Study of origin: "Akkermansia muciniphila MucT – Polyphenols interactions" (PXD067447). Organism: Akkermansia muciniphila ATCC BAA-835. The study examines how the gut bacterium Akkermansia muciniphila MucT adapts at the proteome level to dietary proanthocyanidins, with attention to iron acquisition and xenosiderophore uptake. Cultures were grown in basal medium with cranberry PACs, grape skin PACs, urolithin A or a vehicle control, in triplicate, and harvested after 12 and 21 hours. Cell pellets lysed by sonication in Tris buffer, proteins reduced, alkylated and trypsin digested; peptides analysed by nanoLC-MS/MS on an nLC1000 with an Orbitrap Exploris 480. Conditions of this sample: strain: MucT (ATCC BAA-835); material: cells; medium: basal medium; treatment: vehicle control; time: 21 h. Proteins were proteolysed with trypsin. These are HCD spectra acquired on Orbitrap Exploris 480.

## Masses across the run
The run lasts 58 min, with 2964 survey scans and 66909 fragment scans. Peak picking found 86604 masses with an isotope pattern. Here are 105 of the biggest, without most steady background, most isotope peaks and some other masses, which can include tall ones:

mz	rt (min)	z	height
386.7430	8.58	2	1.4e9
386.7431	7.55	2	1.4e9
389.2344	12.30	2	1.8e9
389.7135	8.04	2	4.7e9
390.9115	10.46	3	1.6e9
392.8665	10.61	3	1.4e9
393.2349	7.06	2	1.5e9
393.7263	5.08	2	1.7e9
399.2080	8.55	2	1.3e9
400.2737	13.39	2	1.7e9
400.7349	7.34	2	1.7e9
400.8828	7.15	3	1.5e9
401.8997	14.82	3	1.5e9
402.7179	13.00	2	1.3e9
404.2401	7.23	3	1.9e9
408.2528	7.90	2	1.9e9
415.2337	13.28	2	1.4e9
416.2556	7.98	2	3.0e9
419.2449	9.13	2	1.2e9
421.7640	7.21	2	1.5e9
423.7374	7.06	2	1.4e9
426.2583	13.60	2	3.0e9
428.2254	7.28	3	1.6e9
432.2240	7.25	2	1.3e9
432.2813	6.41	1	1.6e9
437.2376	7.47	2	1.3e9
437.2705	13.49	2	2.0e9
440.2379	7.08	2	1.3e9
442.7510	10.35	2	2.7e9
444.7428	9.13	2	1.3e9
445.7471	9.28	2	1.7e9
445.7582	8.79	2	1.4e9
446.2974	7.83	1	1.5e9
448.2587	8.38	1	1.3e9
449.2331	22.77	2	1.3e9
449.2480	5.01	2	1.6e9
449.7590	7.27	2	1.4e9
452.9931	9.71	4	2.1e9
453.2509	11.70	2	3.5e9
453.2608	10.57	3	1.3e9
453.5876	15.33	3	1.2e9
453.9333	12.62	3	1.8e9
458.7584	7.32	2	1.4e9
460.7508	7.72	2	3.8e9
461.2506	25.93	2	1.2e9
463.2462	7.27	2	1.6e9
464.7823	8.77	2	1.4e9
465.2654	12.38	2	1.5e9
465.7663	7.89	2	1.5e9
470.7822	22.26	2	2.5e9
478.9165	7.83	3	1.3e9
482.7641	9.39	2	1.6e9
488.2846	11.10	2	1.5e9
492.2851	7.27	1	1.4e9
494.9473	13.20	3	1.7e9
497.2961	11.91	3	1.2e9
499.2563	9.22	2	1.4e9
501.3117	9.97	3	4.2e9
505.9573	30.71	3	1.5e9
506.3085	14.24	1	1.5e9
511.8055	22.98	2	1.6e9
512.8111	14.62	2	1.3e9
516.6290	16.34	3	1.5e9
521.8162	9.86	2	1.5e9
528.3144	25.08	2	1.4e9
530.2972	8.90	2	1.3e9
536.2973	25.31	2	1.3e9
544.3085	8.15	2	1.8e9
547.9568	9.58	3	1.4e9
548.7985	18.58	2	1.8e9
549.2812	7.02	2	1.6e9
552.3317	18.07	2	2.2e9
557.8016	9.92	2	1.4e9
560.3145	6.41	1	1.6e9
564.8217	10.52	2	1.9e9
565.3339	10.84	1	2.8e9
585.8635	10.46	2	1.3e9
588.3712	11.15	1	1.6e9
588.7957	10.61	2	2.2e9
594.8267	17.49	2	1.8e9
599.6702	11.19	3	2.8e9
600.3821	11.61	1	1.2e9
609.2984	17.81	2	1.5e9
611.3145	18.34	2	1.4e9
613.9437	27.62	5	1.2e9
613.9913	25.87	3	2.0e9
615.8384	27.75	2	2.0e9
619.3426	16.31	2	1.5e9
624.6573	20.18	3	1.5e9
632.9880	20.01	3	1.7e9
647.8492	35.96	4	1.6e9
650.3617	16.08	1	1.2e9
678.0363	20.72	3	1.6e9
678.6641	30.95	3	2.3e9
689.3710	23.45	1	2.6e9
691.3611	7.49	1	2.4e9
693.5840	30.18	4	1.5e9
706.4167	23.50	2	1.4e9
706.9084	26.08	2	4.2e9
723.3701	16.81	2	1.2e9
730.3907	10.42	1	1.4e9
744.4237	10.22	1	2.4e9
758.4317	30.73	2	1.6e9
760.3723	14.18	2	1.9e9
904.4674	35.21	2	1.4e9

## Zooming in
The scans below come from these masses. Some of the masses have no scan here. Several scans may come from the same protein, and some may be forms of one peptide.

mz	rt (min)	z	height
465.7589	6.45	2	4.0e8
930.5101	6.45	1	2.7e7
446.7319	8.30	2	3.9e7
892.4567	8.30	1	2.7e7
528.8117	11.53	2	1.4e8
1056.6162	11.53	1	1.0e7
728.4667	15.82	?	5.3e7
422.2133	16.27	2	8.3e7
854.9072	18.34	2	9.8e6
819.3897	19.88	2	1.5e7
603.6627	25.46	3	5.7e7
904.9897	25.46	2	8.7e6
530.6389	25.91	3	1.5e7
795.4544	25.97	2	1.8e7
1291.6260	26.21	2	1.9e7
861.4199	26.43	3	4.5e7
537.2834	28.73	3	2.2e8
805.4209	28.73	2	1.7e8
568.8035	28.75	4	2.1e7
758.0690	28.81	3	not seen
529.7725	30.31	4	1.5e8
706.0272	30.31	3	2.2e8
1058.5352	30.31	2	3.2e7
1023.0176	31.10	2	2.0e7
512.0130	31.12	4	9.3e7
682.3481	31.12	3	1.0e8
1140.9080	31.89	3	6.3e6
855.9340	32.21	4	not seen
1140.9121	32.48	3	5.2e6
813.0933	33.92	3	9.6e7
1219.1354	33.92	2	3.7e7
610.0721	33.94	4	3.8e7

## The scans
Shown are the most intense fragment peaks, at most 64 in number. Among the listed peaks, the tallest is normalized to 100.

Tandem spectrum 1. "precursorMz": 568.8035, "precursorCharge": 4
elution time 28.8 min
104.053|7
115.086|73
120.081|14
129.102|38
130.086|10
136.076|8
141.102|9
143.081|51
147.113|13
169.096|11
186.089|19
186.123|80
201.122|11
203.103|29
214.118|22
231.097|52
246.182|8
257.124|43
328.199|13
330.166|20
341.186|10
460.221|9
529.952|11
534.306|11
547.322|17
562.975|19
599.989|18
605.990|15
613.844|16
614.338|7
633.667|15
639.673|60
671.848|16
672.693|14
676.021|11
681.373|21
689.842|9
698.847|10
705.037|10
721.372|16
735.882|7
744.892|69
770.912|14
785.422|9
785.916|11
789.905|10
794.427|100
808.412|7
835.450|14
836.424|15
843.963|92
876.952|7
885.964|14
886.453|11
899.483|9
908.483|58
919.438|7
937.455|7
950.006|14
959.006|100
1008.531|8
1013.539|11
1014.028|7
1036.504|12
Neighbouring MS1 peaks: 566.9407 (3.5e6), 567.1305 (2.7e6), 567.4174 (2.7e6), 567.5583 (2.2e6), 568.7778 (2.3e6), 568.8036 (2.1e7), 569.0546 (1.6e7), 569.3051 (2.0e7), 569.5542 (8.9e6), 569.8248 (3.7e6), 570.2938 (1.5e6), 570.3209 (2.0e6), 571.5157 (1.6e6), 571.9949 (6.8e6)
What it could be:
1. AANVTEVVFDRGGFKFCGKVK: 99%
Marked peaks:
| m/z | ion |
|---|---|
| 115.086 | a2 |
| 120.081 | Imm-F |
| 129.102 | y1-H2O |
| 130.086 | y1-NH3 |
| 143.081 | b2 |
| 147.113 | y1 |
| 186.123 | internal GK |
| 201.122 | internal VT |
| 203.103 | internal TE-CO |
| 214.118 | internal NV |
| 231.097 | internal TE |
| 246.182 | y2 |
| 257.124 | b3 |
| 330.166 | internal VTE |
| 529.952 | y14+++ |
| 534.306 | y5 |
| 562.975 | y15+++ |
| 605.990 | y16+++ |
| 613.844 | y11++ |
| 639.673 | y17+++ |
| 672.693 | y18+++ |
| 681.373 | y6 |
| 735.882 | y13-H2O++ |
| 744.892 | y13++ |
| 785.422 | y14-H2O++ |
| 785.916 | y14-NH3++ |
| 794.427 | y14++ |
| 835.450 | y15-NH3++ |
| 843.963 | y15++ |
| 899.483 | y16-H2O++ |
| 908.483 | y16++ |
| 950.006 | y17-H2O++ |
| 959.006 | y17++ |
| 1008.531 | y18++ |

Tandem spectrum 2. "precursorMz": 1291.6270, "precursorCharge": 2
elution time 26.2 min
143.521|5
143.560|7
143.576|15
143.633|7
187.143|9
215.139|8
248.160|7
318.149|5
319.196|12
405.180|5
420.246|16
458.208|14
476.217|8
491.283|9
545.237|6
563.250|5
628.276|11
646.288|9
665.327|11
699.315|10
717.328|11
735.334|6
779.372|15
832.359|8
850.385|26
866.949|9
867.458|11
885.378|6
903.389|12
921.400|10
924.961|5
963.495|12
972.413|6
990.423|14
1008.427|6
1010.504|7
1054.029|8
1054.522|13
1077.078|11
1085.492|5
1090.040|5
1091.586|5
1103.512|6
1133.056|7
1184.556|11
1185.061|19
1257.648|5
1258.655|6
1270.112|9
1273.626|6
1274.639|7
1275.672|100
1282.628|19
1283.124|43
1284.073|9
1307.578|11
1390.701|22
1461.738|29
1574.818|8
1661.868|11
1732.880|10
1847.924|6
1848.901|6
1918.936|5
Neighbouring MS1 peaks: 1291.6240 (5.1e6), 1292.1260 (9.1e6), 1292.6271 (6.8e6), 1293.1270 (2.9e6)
What it could be:
1. TICSASTADASIADPSKLANC(+71.04)ATATK: 90%
Marked peaks:
| m/z | ion |
|---|---|
| 187.143 | a2 |
| 215.139 | b2 |
| 248.160 | y2 |
| 318.149 | b3 |
| 319.196 | y3 |
| 405.180 | b4 |
| 420.246 | y4 |
| 458.208 | b5-H2O |
| 476.217 | b5 |
| 491.283 | y5 |
| 545.237 | b6-H2O |
| 563.250 | b6 |
| 646.288 | b7-H2O |
| 665.327 | y6 |
| 717.328 | b8-H2O |
| 735.334 | b8 |
| 779.372 | y7 |
| 832.359 | b9-H2O |
| 866.949 | y17++ |
| 867.458 | y17++ isotope |
| 903.389 | b10-H2O |
| 921.400 | b10 |
| 963.495 | y9 |
| 990.423 | b11-H2O |
| 1008.427 | b11 |
| 1010.504 | y20++ |
| 1054.029 | y21++ |
| 1054.522 | y21++ isotope |
| 1091.586 | y10 |
| 1103.512 | b12-H2O |
| 1133.056 | y23++ |
| 1184.556 | y24++ |
| 1185.061 | y24++ isotope |
| 1257.648 | y12-H2O |
| 1258.655 | y12-NH3 |
| 1275.672 | y12 |
| 1282.628 | precursor-H2O++ |
| 1283.124 | precursor-NH3++ |
| 1307.578 | b14 |
| 1390.701 | y13 |
| 1461.738 | y14 |
| 1574.818 | y15 |
| 1661.868 | y16 |
| 1732.880 | y17 |
| 1847.924 | y18 |
| 1918.936 | y19 |

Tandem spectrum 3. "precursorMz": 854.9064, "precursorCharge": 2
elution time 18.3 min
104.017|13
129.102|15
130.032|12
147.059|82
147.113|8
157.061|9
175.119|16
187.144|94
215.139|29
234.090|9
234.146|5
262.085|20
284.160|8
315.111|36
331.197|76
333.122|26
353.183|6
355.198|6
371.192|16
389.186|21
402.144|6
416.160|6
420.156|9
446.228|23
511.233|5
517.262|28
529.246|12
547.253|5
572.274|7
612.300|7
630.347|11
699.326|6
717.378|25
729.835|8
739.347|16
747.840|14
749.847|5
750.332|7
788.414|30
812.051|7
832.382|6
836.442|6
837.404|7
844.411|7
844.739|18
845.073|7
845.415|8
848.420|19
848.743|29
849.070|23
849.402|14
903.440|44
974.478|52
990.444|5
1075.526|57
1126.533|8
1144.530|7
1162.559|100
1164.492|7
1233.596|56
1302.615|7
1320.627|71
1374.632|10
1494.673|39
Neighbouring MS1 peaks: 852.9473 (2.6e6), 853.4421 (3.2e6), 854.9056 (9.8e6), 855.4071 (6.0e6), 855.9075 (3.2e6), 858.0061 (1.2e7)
Compared with scan 2, this peptide measures about 873.44 Da lighter. Recurring here: scan 2's b2. Shifted by that mass, divided by the ion's charge: scan 2's y13 to 517.262 (y5 here), y16 to 788.414 (y8 here), y18 to 974.478 (y10 here), y24++ to 747.840 (y15++ here).
What it could be:
1. TIC(+71.04)SASTADASIADPSK: 90%
Marked peaks:
| m/z | ion |
|---|---|
| 129.102 | y1-H2O |
| 147.113 | y1 |
| 187.144 | a2 |
| 215.139 | b2 |
| 234.090 | internal C(+71.04)S-CO |
| 234.146 | y2 |
| 262.085 | internal C(+71.04)S |
| 315.111 | internal C(+71.04)SA-H2O |
| 331.197 | y3 |
| 333.122 | internal C(+71.04)SA |
| 389.186 | b3 |
| 420.156 | internal C(+71.04)SAS |
| 446.228 | y4 |
| 517.262 | y5 |
| 529.246 | b5-H2O |
| 547.253 | b5 |
| 630.347 | y6 |
| 717.378 | y7 |
| 747.840 | y15++ |
| 788.414 | y8 |
| 903.440 | y9 |
| 974.478 | y10 |
| 1075.526 | y11 |
| 1162.559 | y12 |
| 1233.596 | y13 |
| 1302.615 | y14-H2O |
| 1320.627 | y14 |
| 1494.673 | y15 |

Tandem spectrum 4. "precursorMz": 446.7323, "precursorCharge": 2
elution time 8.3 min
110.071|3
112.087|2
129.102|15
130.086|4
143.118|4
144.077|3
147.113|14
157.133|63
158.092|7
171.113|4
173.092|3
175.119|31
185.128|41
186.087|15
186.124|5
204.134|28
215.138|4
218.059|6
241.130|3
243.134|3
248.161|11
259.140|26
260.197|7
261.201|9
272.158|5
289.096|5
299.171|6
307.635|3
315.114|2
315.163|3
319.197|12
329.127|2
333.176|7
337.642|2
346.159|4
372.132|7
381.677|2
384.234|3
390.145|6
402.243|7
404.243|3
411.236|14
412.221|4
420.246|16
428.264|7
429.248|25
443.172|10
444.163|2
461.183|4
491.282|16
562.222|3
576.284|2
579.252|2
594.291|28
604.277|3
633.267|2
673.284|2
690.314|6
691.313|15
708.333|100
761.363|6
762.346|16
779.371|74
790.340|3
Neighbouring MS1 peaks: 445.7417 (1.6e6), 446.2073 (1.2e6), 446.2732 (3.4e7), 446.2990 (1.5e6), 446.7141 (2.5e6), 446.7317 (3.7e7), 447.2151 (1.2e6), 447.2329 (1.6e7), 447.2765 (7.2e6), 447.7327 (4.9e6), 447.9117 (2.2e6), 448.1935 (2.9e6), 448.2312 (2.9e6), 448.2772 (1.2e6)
Against scan 2, this peptide measures about 1689.79 Da lighter. Recurring here: scan 2's y2, y3, y4 and y5.
What it could be:
1. LANCATATK: 99%
Marked peaks:
| m/z | ion |
|---|---|
| 129.102 | y1-H2O |
| 130.086 | y1-NH3 |
| 147.113 | y1 |
| 157.133 | a2 |
| 158.092 | internal AN-CO |
| 173.092 | internal AT |
| 185.128 | b2 |
| 186.087 | internal AN |
| 218.059 | internal NC |
| 248.161 | y2 |
| 289.096 | internal ANC |
| 299.171 | b3 |
| 319.197 | y3 |
| 346.159 | y7-NH3++ |
| 381.677 | y8-NH3++ |
| 390.145 | internal NCAT |
| 420.246 | y4 |
| 491.282 | y5 |
| 576.284 | y6-H2O |
| 594.291 | y6 |
| 691.313 | y7-NH3 |
| 708.333 | y7 |
| 761.363 | y8-H2O |
| 762.346 | y8-NH3 |
| 779.371 | y8 |

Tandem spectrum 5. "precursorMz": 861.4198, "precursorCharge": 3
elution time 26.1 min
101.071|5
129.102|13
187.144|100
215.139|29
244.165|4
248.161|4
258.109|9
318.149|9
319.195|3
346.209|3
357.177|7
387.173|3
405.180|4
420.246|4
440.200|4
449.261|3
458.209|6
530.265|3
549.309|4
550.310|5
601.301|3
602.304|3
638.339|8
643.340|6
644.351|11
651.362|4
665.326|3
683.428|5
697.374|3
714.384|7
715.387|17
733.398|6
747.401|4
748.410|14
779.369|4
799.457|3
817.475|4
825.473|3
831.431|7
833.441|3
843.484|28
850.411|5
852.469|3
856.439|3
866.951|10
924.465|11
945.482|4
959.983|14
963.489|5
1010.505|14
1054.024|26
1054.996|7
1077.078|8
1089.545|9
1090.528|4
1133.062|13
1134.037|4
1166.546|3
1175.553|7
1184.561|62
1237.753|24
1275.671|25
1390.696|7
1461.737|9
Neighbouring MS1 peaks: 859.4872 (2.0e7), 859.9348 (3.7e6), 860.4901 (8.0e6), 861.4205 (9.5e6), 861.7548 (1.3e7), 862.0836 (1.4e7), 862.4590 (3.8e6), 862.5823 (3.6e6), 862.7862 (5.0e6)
The same neutral mass as scan 2, in a different charge state and at about the same time. Shared peaks include that scan's y12, y13, y14, y17++, y20++, y21++, y23++ and y24++.
What it could be:
1. TICSASTADASIADPSKLANC(+71.04)ATATK: 75%
Marked peaks:
| m/z | ion |
|---|---|
| 129.102 | y1-H2O |
| 187.144 | a2 |
| 215.139 | b2 |
| 248.161 | y2 |
| 258.109 | internal ADA |
| 318.149 | b3 |
| 319.195 | y3 |
| 387.173 | b4-H2O |
| 405.180 | b4 |
| 420.246 | y4 |
| 458.209 | b5-H2O |
| 638.339 | y12++ |
| 665.326 | y6 |
| 779.369 | y7 |
| 831.431 | y16++ |
| 850.411 | y8 |
| 866.951 | y17++ |
| 924.465 | y18++ |
| 945.482 | y9-H2O |
| 959.983 | y19++ |
| 963.489 | y9 |
| 1010.505 | y20++ |
| 1054.024 | y21++ |
| 1089.545 | y22++ |
| 1133.062 | y23++ |
| 1175.553 | y24-H2O++ |
| 1184.561 | y24++ |
| 1275.671 | y12 |
| 1390.696 | y13 |
| 1461.737 | y14 |

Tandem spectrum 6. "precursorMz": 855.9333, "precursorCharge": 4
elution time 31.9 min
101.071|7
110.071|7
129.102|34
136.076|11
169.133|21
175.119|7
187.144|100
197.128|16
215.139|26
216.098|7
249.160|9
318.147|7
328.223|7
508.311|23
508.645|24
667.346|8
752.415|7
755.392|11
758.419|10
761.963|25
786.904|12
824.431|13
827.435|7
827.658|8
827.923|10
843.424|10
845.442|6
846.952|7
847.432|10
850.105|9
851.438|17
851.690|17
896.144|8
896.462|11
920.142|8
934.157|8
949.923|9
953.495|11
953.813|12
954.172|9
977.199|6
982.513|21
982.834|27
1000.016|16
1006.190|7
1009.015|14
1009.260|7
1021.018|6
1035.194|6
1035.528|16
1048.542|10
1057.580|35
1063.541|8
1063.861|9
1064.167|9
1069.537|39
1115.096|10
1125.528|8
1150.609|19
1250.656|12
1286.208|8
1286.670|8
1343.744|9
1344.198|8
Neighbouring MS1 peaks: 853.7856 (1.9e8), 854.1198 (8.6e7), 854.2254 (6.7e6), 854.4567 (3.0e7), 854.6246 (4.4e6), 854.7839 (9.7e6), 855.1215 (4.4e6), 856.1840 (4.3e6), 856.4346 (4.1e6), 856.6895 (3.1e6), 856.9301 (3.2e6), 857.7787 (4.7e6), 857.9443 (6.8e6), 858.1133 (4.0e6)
What it could be:
1. TICSASTADASIADPSKLANC(+71.04)ATATKVGNLIGER: 35%
Marked peaks:
| m/z | ion |
|---|---|
| 175.119 | y1 |
| 187.144 | a2 |
| 197.128 | b2-H2O |
| 215.139 | b2 |
| 318.147 | b3 |
| 752.415 | y14++ |
| 758.419 | y7 |
| 851.438 | precursor-H2O++++ |
| 851.690 | precursor-NH3++++ |
| 896.144 | y26+++ |
| 953.495 | y28+++ |
| 982.513 | y29+++ |
| 1006.190 | y30+++ |
| 1035.194 | y31+++ |
| 1035.528 | y31+++ isotope |
| 1057.580 | y20++ |
| 1069.537 | y32+++ |
| 1115.096 | y21++ |
| 1150.609 | y22++ |
| 1250.656 | y24++ |

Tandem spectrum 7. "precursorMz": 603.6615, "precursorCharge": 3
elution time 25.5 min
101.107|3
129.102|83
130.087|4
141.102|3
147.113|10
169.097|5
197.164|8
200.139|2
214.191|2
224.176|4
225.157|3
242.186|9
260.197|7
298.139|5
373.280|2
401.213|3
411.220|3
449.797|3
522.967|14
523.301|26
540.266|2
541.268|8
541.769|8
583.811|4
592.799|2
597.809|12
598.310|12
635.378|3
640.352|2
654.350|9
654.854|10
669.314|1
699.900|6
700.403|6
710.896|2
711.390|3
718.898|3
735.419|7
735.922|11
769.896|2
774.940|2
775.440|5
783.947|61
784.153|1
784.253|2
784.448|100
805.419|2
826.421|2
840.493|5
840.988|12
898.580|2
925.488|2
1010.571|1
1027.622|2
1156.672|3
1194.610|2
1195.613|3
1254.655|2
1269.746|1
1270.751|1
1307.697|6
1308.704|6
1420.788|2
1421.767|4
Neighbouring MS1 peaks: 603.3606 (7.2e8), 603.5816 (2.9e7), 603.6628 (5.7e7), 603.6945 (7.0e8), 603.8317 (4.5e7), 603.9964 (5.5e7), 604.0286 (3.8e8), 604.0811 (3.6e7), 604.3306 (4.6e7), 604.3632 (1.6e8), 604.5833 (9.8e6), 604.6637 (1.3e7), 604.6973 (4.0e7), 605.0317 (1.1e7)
What it could be:
1. AKAANVTEVVFDRGGFK: 90%
Marked peaks:
| m/z | ion |
|---|---|
| 101.107 | Imm-K |
| 129.102 | y1-H2O |
| 130.087 | y1-NH3 |
| 147.113 | y1 |
| 200.139 | b2 |
| 769.896 | y14++ |
| 805.419 | y15++ |
| 826.421 | y7 |
| 925.488 | y8 |
| 1254.655 | y11 |

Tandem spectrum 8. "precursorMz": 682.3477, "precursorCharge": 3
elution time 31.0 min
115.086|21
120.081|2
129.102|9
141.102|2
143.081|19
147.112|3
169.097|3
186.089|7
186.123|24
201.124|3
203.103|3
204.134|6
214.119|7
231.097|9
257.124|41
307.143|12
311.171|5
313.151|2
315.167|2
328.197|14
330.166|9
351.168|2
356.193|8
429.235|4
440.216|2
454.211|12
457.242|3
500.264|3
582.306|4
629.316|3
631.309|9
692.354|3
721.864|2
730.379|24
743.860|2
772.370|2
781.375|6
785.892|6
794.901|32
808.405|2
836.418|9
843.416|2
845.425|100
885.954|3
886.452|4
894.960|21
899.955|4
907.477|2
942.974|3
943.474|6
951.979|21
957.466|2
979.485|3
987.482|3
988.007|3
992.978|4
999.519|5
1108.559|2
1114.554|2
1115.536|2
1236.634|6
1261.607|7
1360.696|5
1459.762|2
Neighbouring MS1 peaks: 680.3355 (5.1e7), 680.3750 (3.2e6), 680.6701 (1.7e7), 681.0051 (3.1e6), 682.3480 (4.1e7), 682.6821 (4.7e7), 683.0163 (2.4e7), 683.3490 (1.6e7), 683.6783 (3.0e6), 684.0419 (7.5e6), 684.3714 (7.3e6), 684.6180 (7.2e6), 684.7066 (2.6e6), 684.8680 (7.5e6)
Relative to scan 1, the neutral mass is about 227.16 Da lighter. Recurring here: scan 1's b2, b3 and y1. Moved by the same mass, divided by the ion's charge: scan 1's y5 to 307.143 (y3 here), y6 to 454.211 (y4 here), y11++ to 500.264 (y9++ here), y13++ to 631.309 (y11++ here), y15++ to 730.379 (y13++ here).
What it could be:
1. AANVTEVVFDRGGFKFCGK: 99%
Marked peaks:
| m/z | ion |
|---|---|
| 115.086 | a2 |
| 120.081 | Imm-F |
| 129.102 | y1-H2O |
| 143.081 | b2 |
| 147.112 | y1 |
| 186.089 | internal AN |
| 186.123 | y2-H2O |
| 201.124 | internal VT |
| 203.103 | internal TE-CO |
| 204.134 | y2 |
| 214.119 | internal NV |
| 231.097 | internal TE |
| 257.124 | b3 |
| 307.143 | y3 |
| 315.167 | internal NVT |
| 328.197 | a4 |
| 330.166 | internal VTE |
| 356.193 | b4 |
| 429.235 | internal VTEV |
| 440.216 | b5-NH3 |
| 454.211 | y4 |
| 457.242 | b5 |
| 500.264 | y9++ |
| 582.306 | y5 |
| 631.309 | y11++ |
| 721.864 | y13-NH3++ |
| 730.379 | y13++ |
| 785.892 | y14-H2O++ |
| 794.901 | y14++ |
| 836.418 | y15-H2O++ |
| 843.416 | y8 |
| 845.425 | y15++ |
| 885.954 | y16-H2O++ |
| 886.452 | y16-NH3++ |
| 894.960 | y16++ |
| 942.974 | y17-H2O++ |
| 943.474 | y17-NH3++ |
| 951.979 | y17++ |
| 999.519 | y9 |
| 1114.554 | y10 |
| 1261.607 | y11 |
| 1459.762 | y13 |

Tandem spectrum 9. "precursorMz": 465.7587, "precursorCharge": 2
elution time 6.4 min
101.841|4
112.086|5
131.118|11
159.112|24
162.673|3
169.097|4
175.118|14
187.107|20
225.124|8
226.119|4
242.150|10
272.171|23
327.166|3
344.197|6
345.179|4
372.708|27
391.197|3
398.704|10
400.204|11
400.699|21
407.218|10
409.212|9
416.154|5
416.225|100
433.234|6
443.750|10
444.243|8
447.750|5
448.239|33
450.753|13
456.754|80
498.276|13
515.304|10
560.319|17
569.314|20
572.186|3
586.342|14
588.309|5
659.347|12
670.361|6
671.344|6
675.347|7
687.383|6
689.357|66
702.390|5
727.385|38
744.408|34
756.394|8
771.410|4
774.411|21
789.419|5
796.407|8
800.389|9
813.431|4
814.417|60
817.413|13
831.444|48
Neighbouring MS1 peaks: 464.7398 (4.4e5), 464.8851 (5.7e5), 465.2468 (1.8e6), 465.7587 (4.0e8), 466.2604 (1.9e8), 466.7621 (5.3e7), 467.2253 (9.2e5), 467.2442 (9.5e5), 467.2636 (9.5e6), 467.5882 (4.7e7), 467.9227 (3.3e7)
What it could be:
1. VSGTASRPR: 99%
Marked peaks:
| m/z | ion |
|---|---|
| 112.086 | Imm-R-NH3 |
| 159.112 | a2 |
| 169.097 | b2-H2O |
| 175.118 | y1 |
| 187.107 | b2 |
| 226.119 | b3-H2O |
| 272.171 | y2 |
| 327.166 | b4-H2O |
| 344.197 | y6++ |
| 345.179 | b4 |
| 372.708 | y7++ |
| 407.218 | y8-H2O++ |
| 416.225 | y8++ |
| 456.754 | precursor-H2O++ |
| 498.276 | y4-NH3 |
| 515.304 | y4 |
| 569.314 | y5-NH3 |
| 586.342 | y5 |
| 659.347 | b7 |
| 670.361 | y6-NH3 |
| 687.383 | y6 |
| 727.385 | y7-NH3 |
| 744.408 | y7 |
| 756.394 | b8 |
| 813.431 | y8-H2O |
| 814.417 | y8-NH3 |
| 831.444 | y8 |

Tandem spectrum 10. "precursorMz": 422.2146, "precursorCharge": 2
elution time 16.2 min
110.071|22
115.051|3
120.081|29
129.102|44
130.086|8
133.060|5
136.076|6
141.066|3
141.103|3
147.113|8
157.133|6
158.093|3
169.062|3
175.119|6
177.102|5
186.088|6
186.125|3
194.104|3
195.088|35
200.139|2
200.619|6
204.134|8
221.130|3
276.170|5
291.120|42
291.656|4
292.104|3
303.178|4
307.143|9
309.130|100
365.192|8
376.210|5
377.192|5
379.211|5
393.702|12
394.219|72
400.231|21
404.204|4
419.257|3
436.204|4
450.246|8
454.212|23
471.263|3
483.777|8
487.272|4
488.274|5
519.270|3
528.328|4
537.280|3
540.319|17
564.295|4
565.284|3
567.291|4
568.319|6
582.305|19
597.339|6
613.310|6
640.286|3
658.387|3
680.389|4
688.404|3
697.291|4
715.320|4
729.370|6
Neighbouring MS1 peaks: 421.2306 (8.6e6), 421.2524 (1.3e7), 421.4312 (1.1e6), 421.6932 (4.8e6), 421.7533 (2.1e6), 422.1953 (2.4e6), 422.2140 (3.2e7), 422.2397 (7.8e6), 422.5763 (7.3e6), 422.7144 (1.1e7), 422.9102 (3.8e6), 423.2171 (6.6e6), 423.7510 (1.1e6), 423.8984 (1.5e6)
Compared with scan 8, the neutral mass is about 1201.61 Da lighter. The peaks in common include scan 8's y1, y2, y3, y4 and y5.
What it could be:
1. GGFKFCGK: 99%
Marked peaks:
| m/z | ion |
|---|---|
| 115.051 | b2 |
| 120.081 | Imm-F |
| 129.102 | y1-H2O |
| 130.086 | y1-NH3 |
| 147.113 | y1 |
| 186.125 | y2-H2O |
| 204.134 | y2 |
| 291.656 | y5++ |
| 307.143 | y3 |
| 365.192 | y6++ |
| 393.702 | y7++ |
| 436.204 | y4-H2O |
| 454.212 | y4 |
| 519.270 | b5-H2O |
| 537.280 | b5 |
| 565.284 | y5-NH3 |
| 582.305 | y5 |
| 640.286 | b6 |
| 729.370 | y6 |

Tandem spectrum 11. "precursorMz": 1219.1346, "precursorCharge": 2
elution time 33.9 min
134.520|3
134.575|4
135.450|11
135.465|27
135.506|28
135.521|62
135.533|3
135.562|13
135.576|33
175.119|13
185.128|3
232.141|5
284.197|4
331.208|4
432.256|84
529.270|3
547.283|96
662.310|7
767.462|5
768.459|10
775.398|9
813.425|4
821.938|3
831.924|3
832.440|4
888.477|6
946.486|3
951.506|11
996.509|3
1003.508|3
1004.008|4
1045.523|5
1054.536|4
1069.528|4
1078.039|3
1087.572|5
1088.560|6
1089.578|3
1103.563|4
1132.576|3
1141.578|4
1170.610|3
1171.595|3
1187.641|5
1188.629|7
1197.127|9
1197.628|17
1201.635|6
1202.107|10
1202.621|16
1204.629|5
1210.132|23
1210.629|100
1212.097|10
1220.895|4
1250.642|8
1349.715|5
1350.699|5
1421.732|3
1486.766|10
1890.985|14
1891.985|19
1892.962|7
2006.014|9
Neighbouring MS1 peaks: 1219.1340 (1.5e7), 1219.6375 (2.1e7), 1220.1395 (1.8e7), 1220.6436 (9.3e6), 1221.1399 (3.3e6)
What it could be:
1. LAVYFSNRHVYAQIIDDTVGR: 99%
Marked peaks:
| m/z | ion |
|---|---|
| 175.119 | y1 |
| 185.128 | b2 |
| 232.141 | y2 |
| 284.197 | b3 |
| 331.208 | y3 |
| 432.256 | y4 |
| 529.270 | y5-H2O |
| 547.283 | y5 |
| 662.310 | y6 |
| 775.398 | y7 |
| 813.425 | y14-NH3++ |
| 821.938 | y14++ |
| 888.477 | y8 |
| 951.506 | b8 |
| 1003.508 | b17++ |
| 1004.008 | b17++ isotope |
| 1045.523 | b18-NH3++ |
| 1087.572 | y10 |
| 1088.560 | b9 |
| 1103.563 | b19++ |
| 1170.610 | b10-NH3 |
| 1187.641 | b10 |
| 1210.132 | precursor-H2O++ |
| 1210.629 | precursor-NH3++ |
| 1250.642 | y11 |
| 1349.715 | y12 |
| 1350.699 | b11 |
| 1421.732 | b12 |
| 1486.766 | y13 |
| 1890.985 | b16 |
| 1891.985 | b16 isotope |
| 2006.014 | b17 |

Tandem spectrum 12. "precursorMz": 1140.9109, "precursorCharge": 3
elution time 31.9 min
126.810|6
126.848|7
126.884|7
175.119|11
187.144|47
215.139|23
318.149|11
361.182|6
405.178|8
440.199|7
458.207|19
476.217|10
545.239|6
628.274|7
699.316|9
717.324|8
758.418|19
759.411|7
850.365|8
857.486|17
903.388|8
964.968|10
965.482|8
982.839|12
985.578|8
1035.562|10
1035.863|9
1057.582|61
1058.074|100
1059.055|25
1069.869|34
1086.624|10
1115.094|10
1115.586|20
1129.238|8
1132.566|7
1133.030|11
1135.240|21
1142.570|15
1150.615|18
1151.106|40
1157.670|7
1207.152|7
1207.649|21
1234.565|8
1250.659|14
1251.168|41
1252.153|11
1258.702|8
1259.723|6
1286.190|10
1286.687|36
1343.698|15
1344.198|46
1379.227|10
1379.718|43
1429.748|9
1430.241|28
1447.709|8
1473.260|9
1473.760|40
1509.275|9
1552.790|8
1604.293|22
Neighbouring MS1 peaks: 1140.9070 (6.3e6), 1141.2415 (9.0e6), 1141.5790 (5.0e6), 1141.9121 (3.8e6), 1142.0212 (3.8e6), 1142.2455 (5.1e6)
Against scan 2, this peptide measures about 838.47 Da heavier. Recurring here: that scan's b2, b3, b4 and b5. Moved by the same mass, divided by the ion's charge: that scan's y2 to 1086.624 (y10 here), y3 to 1157.670 (y11 here), y4 to 1258.702 (y12 here), y17++ to 1286.190 (y25++ here), y20++ to 1429.748 (y28++ here).
What it could be:
1. TICSASTADASIADPSKLANC(+71.04)ATATKVGNLIGER: 65%
Marked peaks:
| m/z | ion |
|---|---|
| 175.119 | y1 |
| 187.144 | a2 |
| 215.139 | b2 |
| 318.149 | b3 |
| 361.182 | y3 |
| 405.178 | b4 |
| 458.207 | b5-H2O |
| 476.217 | b5 |
| 545.239 | b6-H2O |
| 717.324 | b8-H2O |
| 758.418 | y7 |
| 850.365 | b9 |
| 857.486 | y8 |
| 903.388 | b10-H2O |
| 985.578 | y9 |
| 1057.582 | y20++ |
| 1086.624 | y10 |
| 1115.094 | y21++ |
| 1115.586 | y21++ isotope |
| 1135.240 | precursor-NH3+++ |
| 1150.615 | y22++ |
| 1157.670 | y11 |
| 1207.152 | y23++ |
| 1250.659 | y24++ |
| 1258.702 | y12 |
| 1286.190 | y25++ |
| 1343.698 | y26++ |
| 1344.198 | y26++ isotope |
| 1379.227 | y27++ |
| 1429.748 | y28++ |
| 1430.241 | y28++ isotope |
| 1473.260 | y29++ |

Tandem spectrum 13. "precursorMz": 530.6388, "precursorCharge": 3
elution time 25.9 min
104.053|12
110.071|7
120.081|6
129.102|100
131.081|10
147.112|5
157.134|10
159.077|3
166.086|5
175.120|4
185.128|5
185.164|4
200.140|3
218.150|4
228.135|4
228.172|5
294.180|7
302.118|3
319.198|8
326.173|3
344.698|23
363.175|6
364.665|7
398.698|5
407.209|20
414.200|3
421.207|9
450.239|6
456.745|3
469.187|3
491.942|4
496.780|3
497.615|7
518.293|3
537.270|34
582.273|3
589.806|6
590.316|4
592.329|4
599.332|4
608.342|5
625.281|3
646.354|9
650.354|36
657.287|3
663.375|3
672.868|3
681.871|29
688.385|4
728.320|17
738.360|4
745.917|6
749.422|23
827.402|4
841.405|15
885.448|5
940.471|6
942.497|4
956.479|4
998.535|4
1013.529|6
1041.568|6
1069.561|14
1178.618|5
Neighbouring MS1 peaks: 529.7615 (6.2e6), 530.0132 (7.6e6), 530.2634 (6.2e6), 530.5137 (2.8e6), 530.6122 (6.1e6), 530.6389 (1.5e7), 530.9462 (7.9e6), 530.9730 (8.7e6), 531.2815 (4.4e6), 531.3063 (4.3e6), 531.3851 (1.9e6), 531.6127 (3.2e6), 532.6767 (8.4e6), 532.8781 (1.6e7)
What it could be:
1. VKALADAARETGLKF: 99%
Marked peaks:
| m/z | ion |
|---|---|
| 120.081 | Imm-F |
| 166.086 | y1 |
| 228.172 | b2 |
| 294.180 | y2 |
| 496.780 | y9++ |
| 497.615 | y14+++ |
| 589.806 | y11++ |
| 592.329 | b12++ |
| 646.354 | y12++ |
| 672.868 | y13-H2O++ |
| 681.871 | y13++ |
| 745.917 | y14++ |
| 1178.618 | y11 |
Looks chimeric with: MKHMEAIVLSMTAK, charge 3, m/z 530.61; its peaks: y1 147.112, y2 218.150, y3 319.198, y4 450.239, y5 537.270, y6 650.354, b5 657.287, b6 728.320, y7 749.422, b7 841.405, b8 940.471

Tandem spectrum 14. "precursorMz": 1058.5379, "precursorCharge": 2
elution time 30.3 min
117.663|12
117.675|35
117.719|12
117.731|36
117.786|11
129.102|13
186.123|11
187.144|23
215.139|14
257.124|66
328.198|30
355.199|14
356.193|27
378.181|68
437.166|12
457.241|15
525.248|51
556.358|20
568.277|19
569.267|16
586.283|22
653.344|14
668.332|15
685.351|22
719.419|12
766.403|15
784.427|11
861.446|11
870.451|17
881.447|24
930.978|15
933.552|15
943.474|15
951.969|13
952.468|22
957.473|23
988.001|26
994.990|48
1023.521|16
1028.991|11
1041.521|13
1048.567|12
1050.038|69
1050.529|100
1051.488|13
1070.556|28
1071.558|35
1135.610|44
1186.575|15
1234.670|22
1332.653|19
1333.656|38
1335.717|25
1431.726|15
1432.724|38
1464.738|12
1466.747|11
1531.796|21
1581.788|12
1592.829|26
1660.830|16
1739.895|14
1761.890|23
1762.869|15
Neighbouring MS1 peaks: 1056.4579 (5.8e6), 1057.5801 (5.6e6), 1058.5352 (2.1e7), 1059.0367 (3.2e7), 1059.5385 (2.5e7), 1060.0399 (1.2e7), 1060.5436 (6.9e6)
Compared with scan 8, this peptide measures about 71.04 Da heavier. Recurring here: that scan's b3, b4 and b5. Moved by the same mass: scan 8's y3 to 378.181, y4 to 525.248, y5 to 653.344, y9 to 1070.556, y11 to 1332.653.
What it could be:
1. AANVTEVVFDRGGFKFC(+71.04)GK: 75%
Marked peaks:
| m/z | ion |
|---|---|
| 129.102 | y1-H2O |
| 186.123 | y2-H2O |
| 257.124 | b3 |
| 328.198 | a4 |
| 356.193 | b4 |
| 378.181 | y3 |
| 457.241 | b5 |
| 525.248 | y4 |
| 568.277 | b6-H2O |
| 586.283 | b6 |
| 653.344 | y5 |
| 668.332 | b7-NH3 |
| 685.351 | b7 |
| 766.403 | b8-H2O |
| 784.427 | b8 |
| 1070.556 | y9 |
| 1071.558 | y9 isotope |
| 1332.653 | y11 |
| 1431.726 | y12 |

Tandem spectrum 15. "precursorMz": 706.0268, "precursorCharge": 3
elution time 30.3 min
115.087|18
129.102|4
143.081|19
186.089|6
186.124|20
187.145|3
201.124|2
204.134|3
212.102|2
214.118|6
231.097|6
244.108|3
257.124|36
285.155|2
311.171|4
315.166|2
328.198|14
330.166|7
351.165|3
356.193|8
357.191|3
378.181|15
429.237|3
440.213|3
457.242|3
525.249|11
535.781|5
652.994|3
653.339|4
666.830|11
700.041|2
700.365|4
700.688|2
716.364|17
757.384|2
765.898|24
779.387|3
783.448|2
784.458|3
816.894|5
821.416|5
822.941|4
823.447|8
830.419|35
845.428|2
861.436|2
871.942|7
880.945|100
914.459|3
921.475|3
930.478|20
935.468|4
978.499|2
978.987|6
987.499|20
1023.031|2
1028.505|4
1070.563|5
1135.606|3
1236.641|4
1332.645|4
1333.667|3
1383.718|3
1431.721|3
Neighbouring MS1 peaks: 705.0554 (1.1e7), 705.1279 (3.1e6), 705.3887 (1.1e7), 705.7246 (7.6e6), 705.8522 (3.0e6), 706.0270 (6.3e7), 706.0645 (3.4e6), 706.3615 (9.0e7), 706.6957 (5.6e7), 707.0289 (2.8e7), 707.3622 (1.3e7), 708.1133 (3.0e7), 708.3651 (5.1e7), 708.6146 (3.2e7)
Compared with scan 8, the neutral mass is about 71.04 Da heavier. Shared peaks include scan 8's b2, b3, b4, b5 and y2. Moved by the same mass: scan 8's y3 to 378.181, y4 to 525.249, y5 to 653.339, y8 to 914.459, y9 to 1070.563.
What it could be:
1. AANVTEVVFDRGGFKFC(+71.04)GK: 90%
Marked peaks:
| m/z | ion |
|---|---|
| 115.087 | a2 |
| 129.102 | y1-H2O |
| 143.081 | b2 |
| 186.089 | internal AN |
| 186.124 | y2-H2O |
| 201.124 | internal VT |
| 204.134 | y2 |
| 214.118 | internal NV |
| 231.097 | internal TE |
| 257.124 | b3 |
| 285.155 | internal ANV |
| 315.166 | internal NVT |
| 328.198 | a4 |
| 330.166 | internal VTE |
| 356.193 | b4 |
| 378.181 | y3 |
| 429.237 | internal VTEV |
| 440.213 | b5-NH3 |
| 457.242 | b5 |
| 525.249 | y4 |
| 535.781 | y9++ |
| 653.339 | y5 |
| 666.830 | y11++ |
| 716.364 | y12++ |
| 757.384 | y13-NH3++ |
| 765.898 | y13++ |
| 821.416 | y14-H2O++ |
| 830.419 | y14++ |
| 861.436 | b16-NH3++ |
| 871.942 | y15-H2O++ |
| 880.945 | y15++ |
| 914.459 | y8 |
| 921.475 | y16-H2O++ |
| 930.478 | y16++ |
| 978.499 | y17-H2O++ |
| 978.987 | y17-NH3++ |
| 987.499 | y17++ |
| 1028.505 | b10-H2O |
| 1070.563 | y9 |
| 1332.645 | y11 |
| 1431.721 | y12 |

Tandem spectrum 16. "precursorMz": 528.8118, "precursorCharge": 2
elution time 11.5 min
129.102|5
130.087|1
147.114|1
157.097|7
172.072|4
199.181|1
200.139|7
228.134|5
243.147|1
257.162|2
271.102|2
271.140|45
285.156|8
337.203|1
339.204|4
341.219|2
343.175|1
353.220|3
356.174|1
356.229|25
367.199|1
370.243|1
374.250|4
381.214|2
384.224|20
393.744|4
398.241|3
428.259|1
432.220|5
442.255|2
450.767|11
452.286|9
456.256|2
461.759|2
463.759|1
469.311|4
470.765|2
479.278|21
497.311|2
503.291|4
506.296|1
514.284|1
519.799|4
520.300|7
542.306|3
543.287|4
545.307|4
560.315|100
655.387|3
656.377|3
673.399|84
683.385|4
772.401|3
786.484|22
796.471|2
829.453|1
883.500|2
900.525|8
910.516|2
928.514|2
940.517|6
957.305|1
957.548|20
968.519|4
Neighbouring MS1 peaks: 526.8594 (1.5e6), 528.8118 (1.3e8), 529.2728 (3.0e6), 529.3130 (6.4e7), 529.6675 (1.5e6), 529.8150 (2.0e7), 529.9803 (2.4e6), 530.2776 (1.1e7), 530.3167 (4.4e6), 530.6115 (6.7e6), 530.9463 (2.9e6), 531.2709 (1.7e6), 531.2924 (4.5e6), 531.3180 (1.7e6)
What it could be:
1. VGNLIGERAK: 99%
Marked peaks:
| m/z | ion |
|---|---|
| 129.102 | a2 |
| 130.087 | y1-NH3 |
| 147.114 | y1 |
| 157.097 | b2 |
| 172.072 | internal GN |
| 200.139 | y2-H2O |
| 228.134 | internal NL |
| 243.147 | a3 |
| 271.140 | b3 |
| 285.156 | internal GNL |
| 337.203 | y6++ |
| 341.219 | internal NLI |
| 343.175 | internal GER |
| 356.229 | a4 |
| 367.199 | b4-NH3 |
| 374.250 | y3 |
| 384.224 | b4 |
| 393.744 | y7++ |
| 398.241 | internal GNLI |
| 442.255 | y8-NH3++ |
| 450.767 | y8++ |
| 456.256 | internal IGER |
| 469.311 | a5 |
| 470.765 | y9-NH3++ |
| 479.278 | y9++ |
| 497.311 | b5 |
| 503.291 | y4 |
| 520.300 | precursor-NH3++ |
| 542.306 | y5-H2O |
| 543.287 | y5-NH3 |
| 560.315 | y5 |
| 655.387 | y6-H2O |
| 656.377 | y6-NH3 |
| 673.399 | y6 |
| 786.484 | y7 |
| 883.500 | y8-NH3 |
| 900.525 | y8 |
| 910.516 | b9 |
| 940.517 | y9-NH3 |
| 957.548 | y9 |

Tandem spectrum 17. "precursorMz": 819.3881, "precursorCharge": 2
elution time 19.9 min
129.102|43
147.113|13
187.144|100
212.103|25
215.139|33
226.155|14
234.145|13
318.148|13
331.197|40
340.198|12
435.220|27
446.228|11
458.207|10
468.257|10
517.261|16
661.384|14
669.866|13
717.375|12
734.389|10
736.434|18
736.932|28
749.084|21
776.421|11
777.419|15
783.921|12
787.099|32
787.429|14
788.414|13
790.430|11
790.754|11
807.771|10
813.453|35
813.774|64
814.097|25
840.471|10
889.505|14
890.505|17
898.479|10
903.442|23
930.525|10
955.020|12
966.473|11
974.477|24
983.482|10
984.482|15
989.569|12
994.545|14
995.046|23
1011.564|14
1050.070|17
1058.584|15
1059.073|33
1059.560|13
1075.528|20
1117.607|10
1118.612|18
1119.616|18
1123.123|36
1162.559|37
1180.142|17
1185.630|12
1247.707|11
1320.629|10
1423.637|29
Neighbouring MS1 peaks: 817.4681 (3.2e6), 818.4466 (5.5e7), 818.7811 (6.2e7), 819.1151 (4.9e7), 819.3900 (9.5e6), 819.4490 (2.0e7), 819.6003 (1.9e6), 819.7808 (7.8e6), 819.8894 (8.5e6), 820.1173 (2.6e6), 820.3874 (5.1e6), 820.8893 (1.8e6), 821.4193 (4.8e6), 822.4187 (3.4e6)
Compared with scan 3, the neutral mass is about 71.04 Da lighter. Recurring here: that scan's y5, y7, y8, y9, y10, y11, y12 and y14. Moved by the same mass: that scan's b3 to 318.148, y15 to 1423.637.
What it could be:
1. TICSASTADASIADPSK: 99%
Marked peaks:
| m/z | ion |
|---|---|
| 129.102 | y1-H2O |
| 147.113 | y1 |
| 187.144 | a2 |
| 215.139 | b2 |
| 234.145 | y2 |
| 318.148 | b3 |
| 331.197 | y3 |
| 446.228 | y4 |
| 458.207 | b5-H2O |
| 517.261 | y5 |
| 717.375 | y7 |
| 788.414 | y8 |
| 903.442 | y9 |
| 974.477 | y10 |
| 1075.528 | y11 |
| 1162.559 | y12 |
| 1320.629 | y14 |
| 1423.637 | y15 |

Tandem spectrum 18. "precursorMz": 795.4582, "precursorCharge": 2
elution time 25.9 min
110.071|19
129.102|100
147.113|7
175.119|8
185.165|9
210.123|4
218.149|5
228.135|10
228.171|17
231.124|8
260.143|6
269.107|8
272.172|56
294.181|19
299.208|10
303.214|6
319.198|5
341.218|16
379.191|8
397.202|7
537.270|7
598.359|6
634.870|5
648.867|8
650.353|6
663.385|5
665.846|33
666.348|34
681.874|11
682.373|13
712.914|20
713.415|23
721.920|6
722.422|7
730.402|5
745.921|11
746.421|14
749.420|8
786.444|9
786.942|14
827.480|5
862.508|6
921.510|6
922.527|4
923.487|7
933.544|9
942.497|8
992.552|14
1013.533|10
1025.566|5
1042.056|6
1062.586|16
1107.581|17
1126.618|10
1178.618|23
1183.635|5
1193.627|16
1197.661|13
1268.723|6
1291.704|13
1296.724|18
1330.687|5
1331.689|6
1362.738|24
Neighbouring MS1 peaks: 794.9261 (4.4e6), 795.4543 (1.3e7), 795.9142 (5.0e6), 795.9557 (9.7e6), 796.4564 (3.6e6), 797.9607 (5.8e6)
Same neutral mass as scan 13, at another charge and at about the same time. Shared peaks include scan 13's b2, y2, y11, y13++ and y14++.
What it could be:
1. VKALADAARETGLKF: 99%
Marked peaks:
| m/z | ion |
|---|---|
| 228.171 | b2 |
| 294.181 | y2 |
| 299.208 | b3 |
| 598.359 | b6 |
| 648.867 | b13++ |
| 681.874 | y13++ |
| 682.373 | y13++ isotope |
| 712.914 | b14++ |
| 713.415 | b14++ isotope |
| 722.422 | b8-H2O |
| 745.921 | y14++ |
| 746.421 | y14++ isotope |
| 786.444 | precursor-H2O++ |
| 786.942 | precursor-NH3++ |
| 921.510 | y8 |
| 992.552 | y9 |
| 1025.566 | b10 |
| 1107.581 | y10 |
| 1126.618 | b11 |
| 1178.618 | y11 |
| 1183.635 | b12 |
| 1291.704 | y12 |
| 1296.724 | b13 |
| 1362.738 | y13 |
Looks chimeric with: MKHMEAIVLSMTAK, charge 2, m/z 795.41; its peaks: y1 147.113, y2 218.149, b2 260.143, y3 319.198, b3 397.202, y5 537.270, y6 650.353, y7 749.420, y8 862.508, y9 933.544, y10 1062.586, y11 1193.627, y12 1330.687

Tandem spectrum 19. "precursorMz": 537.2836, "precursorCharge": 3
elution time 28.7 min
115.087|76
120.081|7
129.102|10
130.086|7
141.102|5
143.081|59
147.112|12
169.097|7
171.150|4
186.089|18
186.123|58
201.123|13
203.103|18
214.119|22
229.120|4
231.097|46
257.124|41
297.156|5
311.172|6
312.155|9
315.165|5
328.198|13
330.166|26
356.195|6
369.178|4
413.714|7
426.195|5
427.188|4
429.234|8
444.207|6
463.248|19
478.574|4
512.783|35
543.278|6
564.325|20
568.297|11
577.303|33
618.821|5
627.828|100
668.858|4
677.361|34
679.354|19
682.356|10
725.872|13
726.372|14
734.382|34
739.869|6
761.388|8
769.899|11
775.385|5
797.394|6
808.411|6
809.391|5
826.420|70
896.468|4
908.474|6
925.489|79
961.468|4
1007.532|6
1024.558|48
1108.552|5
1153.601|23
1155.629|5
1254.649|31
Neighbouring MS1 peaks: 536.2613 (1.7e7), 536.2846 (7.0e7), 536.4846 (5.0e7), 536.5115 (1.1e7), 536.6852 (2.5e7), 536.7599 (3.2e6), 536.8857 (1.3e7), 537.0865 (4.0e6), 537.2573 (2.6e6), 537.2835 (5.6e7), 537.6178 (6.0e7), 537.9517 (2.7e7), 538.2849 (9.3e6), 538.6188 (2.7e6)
Compared with scan 7, this peptide measures about 199.13 Da lighter. Shared peaks include scan 7's y1, y7, y8, y11 and y14++.
What it could be:
1. AANVTEVVFDRGGFK: 99%
Marked peaks:
| m/z | ion |
|---|---|
| 115.087 | a2 |
| 120.081 | Imm-F |
| 129.102 | y1-H2O |
| 130.086 | y1-NH3 |
| 143.081 | b2 |
| 147.112 | y1 |
| 186.089 | internal AN |
| 186.123 | internal NV-CO |
| 201.123 | internal VT |
| 203.103 | internal TE-CO |
| 214.119 | internal NV |
| 229.120 | internal EV |
| 231.097 | internal TE |
| 257.124 | b3 |
| 297.156 | internal NVT-H2O |
| 312.155 | internal VTE-H2O |
| 315.165 | internal NVT |
| 328.198 | a4 |
| 330.166 | internal VTE |
| 356.195 | b4 |
| 413.714 | y7++ |
| 429.234 | internal VTEV |
| 444.207 | internal NVTE |
| 463.248 | y8++ |
| 512.783 | y9++ |
| 564.325 | y5 |
| 568.297 | y10-H2O++ |
| 577.303 | y10++ |
| 618.821 | y11-H2O++ |
| 627.828 | y11++ |
| 677.361 | y12++ |
| 679.354 | y6 |
| 725.872 | y13-NH3++ |
| 726.372 | y13-NH3++ isotope |
| 734.382 | y13++ |
| 761.388 | y14-NH3++ |
| 769.899 | y14++ |
| 808.411 | y7-H2O |
| 809.391 | y7-NH3 |
| 826.420 | y7 |
| 925.489 | y8 |
| 1007.532 | y9-NH3 |
| 1024.558 | y9 |
| 1153.601 | y10 |
| 1254.649 | y11 |

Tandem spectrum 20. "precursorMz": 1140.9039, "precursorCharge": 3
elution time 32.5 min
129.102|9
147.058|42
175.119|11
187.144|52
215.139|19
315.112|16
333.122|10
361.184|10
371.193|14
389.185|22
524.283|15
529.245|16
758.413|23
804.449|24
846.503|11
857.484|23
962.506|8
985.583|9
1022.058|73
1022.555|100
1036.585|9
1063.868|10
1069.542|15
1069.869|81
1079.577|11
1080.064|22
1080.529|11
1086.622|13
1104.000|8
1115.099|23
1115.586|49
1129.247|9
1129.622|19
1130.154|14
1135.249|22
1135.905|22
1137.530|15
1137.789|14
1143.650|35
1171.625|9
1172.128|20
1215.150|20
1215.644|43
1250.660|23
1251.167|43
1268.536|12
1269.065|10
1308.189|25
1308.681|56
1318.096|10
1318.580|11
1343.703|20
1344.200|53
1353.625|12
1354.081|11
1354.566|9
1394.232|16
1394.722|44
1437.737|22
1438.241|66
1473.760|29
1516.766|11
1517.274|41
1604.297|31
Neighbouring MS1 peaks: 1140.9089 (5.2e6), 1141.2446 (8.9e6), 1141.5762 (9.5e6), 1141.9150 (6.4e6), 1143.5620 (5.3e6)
What it could be:
1. TIC(+71.04)SASTADASIADPSKLANCATATKVGNLIGER: 90%
Marked peaks:
| m/z | ion |
|---|---|
| 175.119 | y1 |
| 187.144 | a2 |
| 215.139 | b2 |
| 315.112 | internal C(+71.04)SA-H2O |
| 333.122 | internal C(+71.04)SA |
| 361.184 | y3 |
| 371.193 | y7-NH3++ |
| 389.185 | b3 |
| 529.245 | b5-H2O |
| 758.413 | y7 |
| 857.484 | y8 |
| 985.583 | y9 |
| 1022.058 | y20++ |
| 1022.555 | y20++ isotope |
| 1079.577 | y21++ |
| 1086.622 | y10 |
| 1115.099 | y22++ |
| 1135.249 | precursor-NH3+++ |
| 1171.625 | y23++ |
| 1172.128 | y23++ isotope |
| 1215.150 | y24++ |
| 1215.644 | y24++ isotope |
| 1250.660 | y25++ |
| 1251.167 | y25++ isotope |
| 1308.189 | y26++ |
| 1308.681 | y26++ isotope |
| 1343.703 | y27++ |
| 1344.200 | y27++ isotope |
| 1394.232 | y28++ |
| 1394.722 | y28++ isotope |
| 1437.737 | y29++ |
| 1438.241 | y29++ isotope |
| 1516.766 | y31++ |

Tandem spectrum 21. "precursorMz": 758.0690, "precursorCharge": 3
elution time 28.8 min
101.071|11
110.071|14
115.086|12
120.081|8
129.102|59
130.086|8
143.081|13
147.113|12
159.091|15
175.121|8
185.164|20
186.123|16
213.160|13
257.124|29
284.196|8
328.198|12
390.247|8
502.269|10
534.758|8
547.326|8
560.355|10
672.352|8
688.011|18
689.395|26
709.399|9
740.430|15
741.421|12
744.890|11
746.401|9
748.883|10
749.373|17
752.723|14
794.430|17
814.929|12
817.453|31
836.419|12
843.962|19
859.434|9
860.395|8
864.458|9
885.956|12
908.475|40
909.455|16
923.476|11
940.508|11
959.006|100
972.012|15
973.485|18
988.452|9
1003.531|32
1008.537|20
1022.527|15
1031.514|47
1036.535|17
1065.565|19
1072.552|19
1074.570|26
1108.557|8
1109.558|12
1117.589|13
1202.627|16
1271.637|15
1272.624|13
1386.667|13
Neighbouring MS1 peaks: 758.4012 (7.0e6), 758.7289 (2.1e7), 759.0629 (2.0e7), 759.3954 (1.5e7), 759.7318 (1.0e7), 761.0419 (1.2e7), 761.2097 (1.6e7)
The same neutral mass as scan 1, in a different charge state and at about the same time. The peaks in common include scan 1's b3, y1, y13++, y14++, y15++, y16++, y17++ and y18++.
What it could be:
1. AANVTEVVFDRGGFKFCGKVK: 90%
Marked peaks:
| m/z | ion |
|---|---|
| 115.086 | a2 |
| 120.081 | Imm-F |
| 129.102 | y1-H2O |
| 130.086 | y1-NH3 |
| 143.081 | b2 |
| 147.113 | y1 |
| 257.124 | b3 |
| 744.890 | y13++ |
| 794.430 | y14++ |
| 843.962 | y15++ |
| 908.475 | y16++ |
| 959.006 | y17++ |
| 1008.537 | y18++ |
| 1065.565 | y19++ |
| 1202.627 | b11 |
Looks chimeric with: IVTDKSEEAVQAWQEAVSKR, charge 3, m/z 758.73; its peaks: b2 213.160, y3 390.247, y5 560.355, y6 689.395, y7 817.453, b9 973.485, y8 1003.531, b10 1072.552, y9 1074.570

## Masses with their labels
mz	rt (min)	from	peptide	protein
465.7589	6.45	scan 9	VSGTASRPR	rplR
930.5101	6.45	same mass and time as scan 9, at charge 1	VSGTASRPR	rplR
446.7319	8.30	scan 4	LANCATATK	rplR
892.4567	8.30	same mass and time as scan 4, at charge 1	LANCATATK	rplR
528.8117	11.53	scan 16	VGNLIGERAK	rplR
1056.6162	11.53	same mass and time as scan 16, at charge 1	VGNLIGERAK	rplR
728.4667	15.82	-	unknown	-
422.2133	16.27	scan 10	GGFKFCGK	rplR
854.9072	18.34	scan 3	TIC(+71.04)SASTADASIADPSK	rplR
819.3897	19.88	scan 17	TICSASTADASIADPSK	rplR
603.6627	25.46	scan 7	AKAANVTEVVFDRGGFK	rplR
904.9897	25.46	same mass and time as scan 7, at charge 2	AKAANVTEVVFDRGGFK	rplR
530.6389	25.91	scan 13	VKALADAARETGLKF	rplR
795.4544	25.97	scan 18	VKALADAARETGLKF	rplR
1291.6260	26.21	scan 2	TICSASTADASIADPSKLANC(+71.04)ATATK	rplR
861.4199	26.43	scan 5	TICSASTADASIADPSKLANC(+71.04)ATATK (uncertain)	rplR, if the peptide is right
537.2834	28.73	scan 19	AANVTEVVFDRGGFK	rplR
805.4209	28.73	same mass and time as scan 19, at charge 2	AANVTEVVFDRGGFK	rplR
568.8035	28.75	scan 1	AANVTEVVFDRGGFKFCGKVK	rplR
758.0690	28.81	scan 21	AANVTEVVFDRGGFKFCGKVK	rplR
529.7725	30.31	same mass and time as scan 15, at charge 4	AANVTEVVFDRGGFKFC(+71.04)GK	rplR
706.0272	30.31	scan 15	AANVTEVVFDRGGFKFC(+71.04)GK	rplR
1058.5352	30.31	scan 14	AANVTEVVFDRGGFKFC(+71.04)GK (uncertain)	rplR, if the peptide is right
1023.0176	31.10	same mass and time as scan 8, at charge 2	AANVTEVVFDRGGFKFCGK	rplR
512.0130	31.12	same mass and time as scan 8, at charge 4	AANVTEVVFDRGGFKFCGK	rplR
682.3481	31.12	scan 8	AANVTEVVFDRGGFKFCGK	rplR
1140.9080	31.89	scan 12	TICSASTADASIADPSKLANC(+71.04)ATATKVGNLIGER (uncertain)	rplR, if the peptide is right
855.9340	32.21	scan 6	TICSASTADASIADPSKLANC(+71.04)ATATKVGNLIGER (only a guess)	rplR, if the peptide is right
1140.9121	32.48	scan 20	TIC(+71.04)SASTADASIADPSKLANCATATKVGNLIGER	rplR
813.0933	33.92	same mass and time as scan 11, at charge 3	LAVYFSNRHVYAQIIDDTVGR	rplR
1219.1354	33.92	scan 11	LAVYFSNRHVYAQIIDDTVGR	rplR
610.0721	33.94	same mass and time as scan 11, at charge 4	LAVYFSNRHVYAQIIDDTVGR	rplR

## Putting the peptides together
- Scans 1, 2, 3, 4, 7, 8, 9, 10, 11, 13, 15, 16, 17, 18, 19, 20 and 21: 13 peptides of Large ribosomal subunit protein uL18 (rplR, B2UQM6). These scans cover residues 21-120 of its 120 residues. Scans 5, 6, 12 and 14 may belong here too.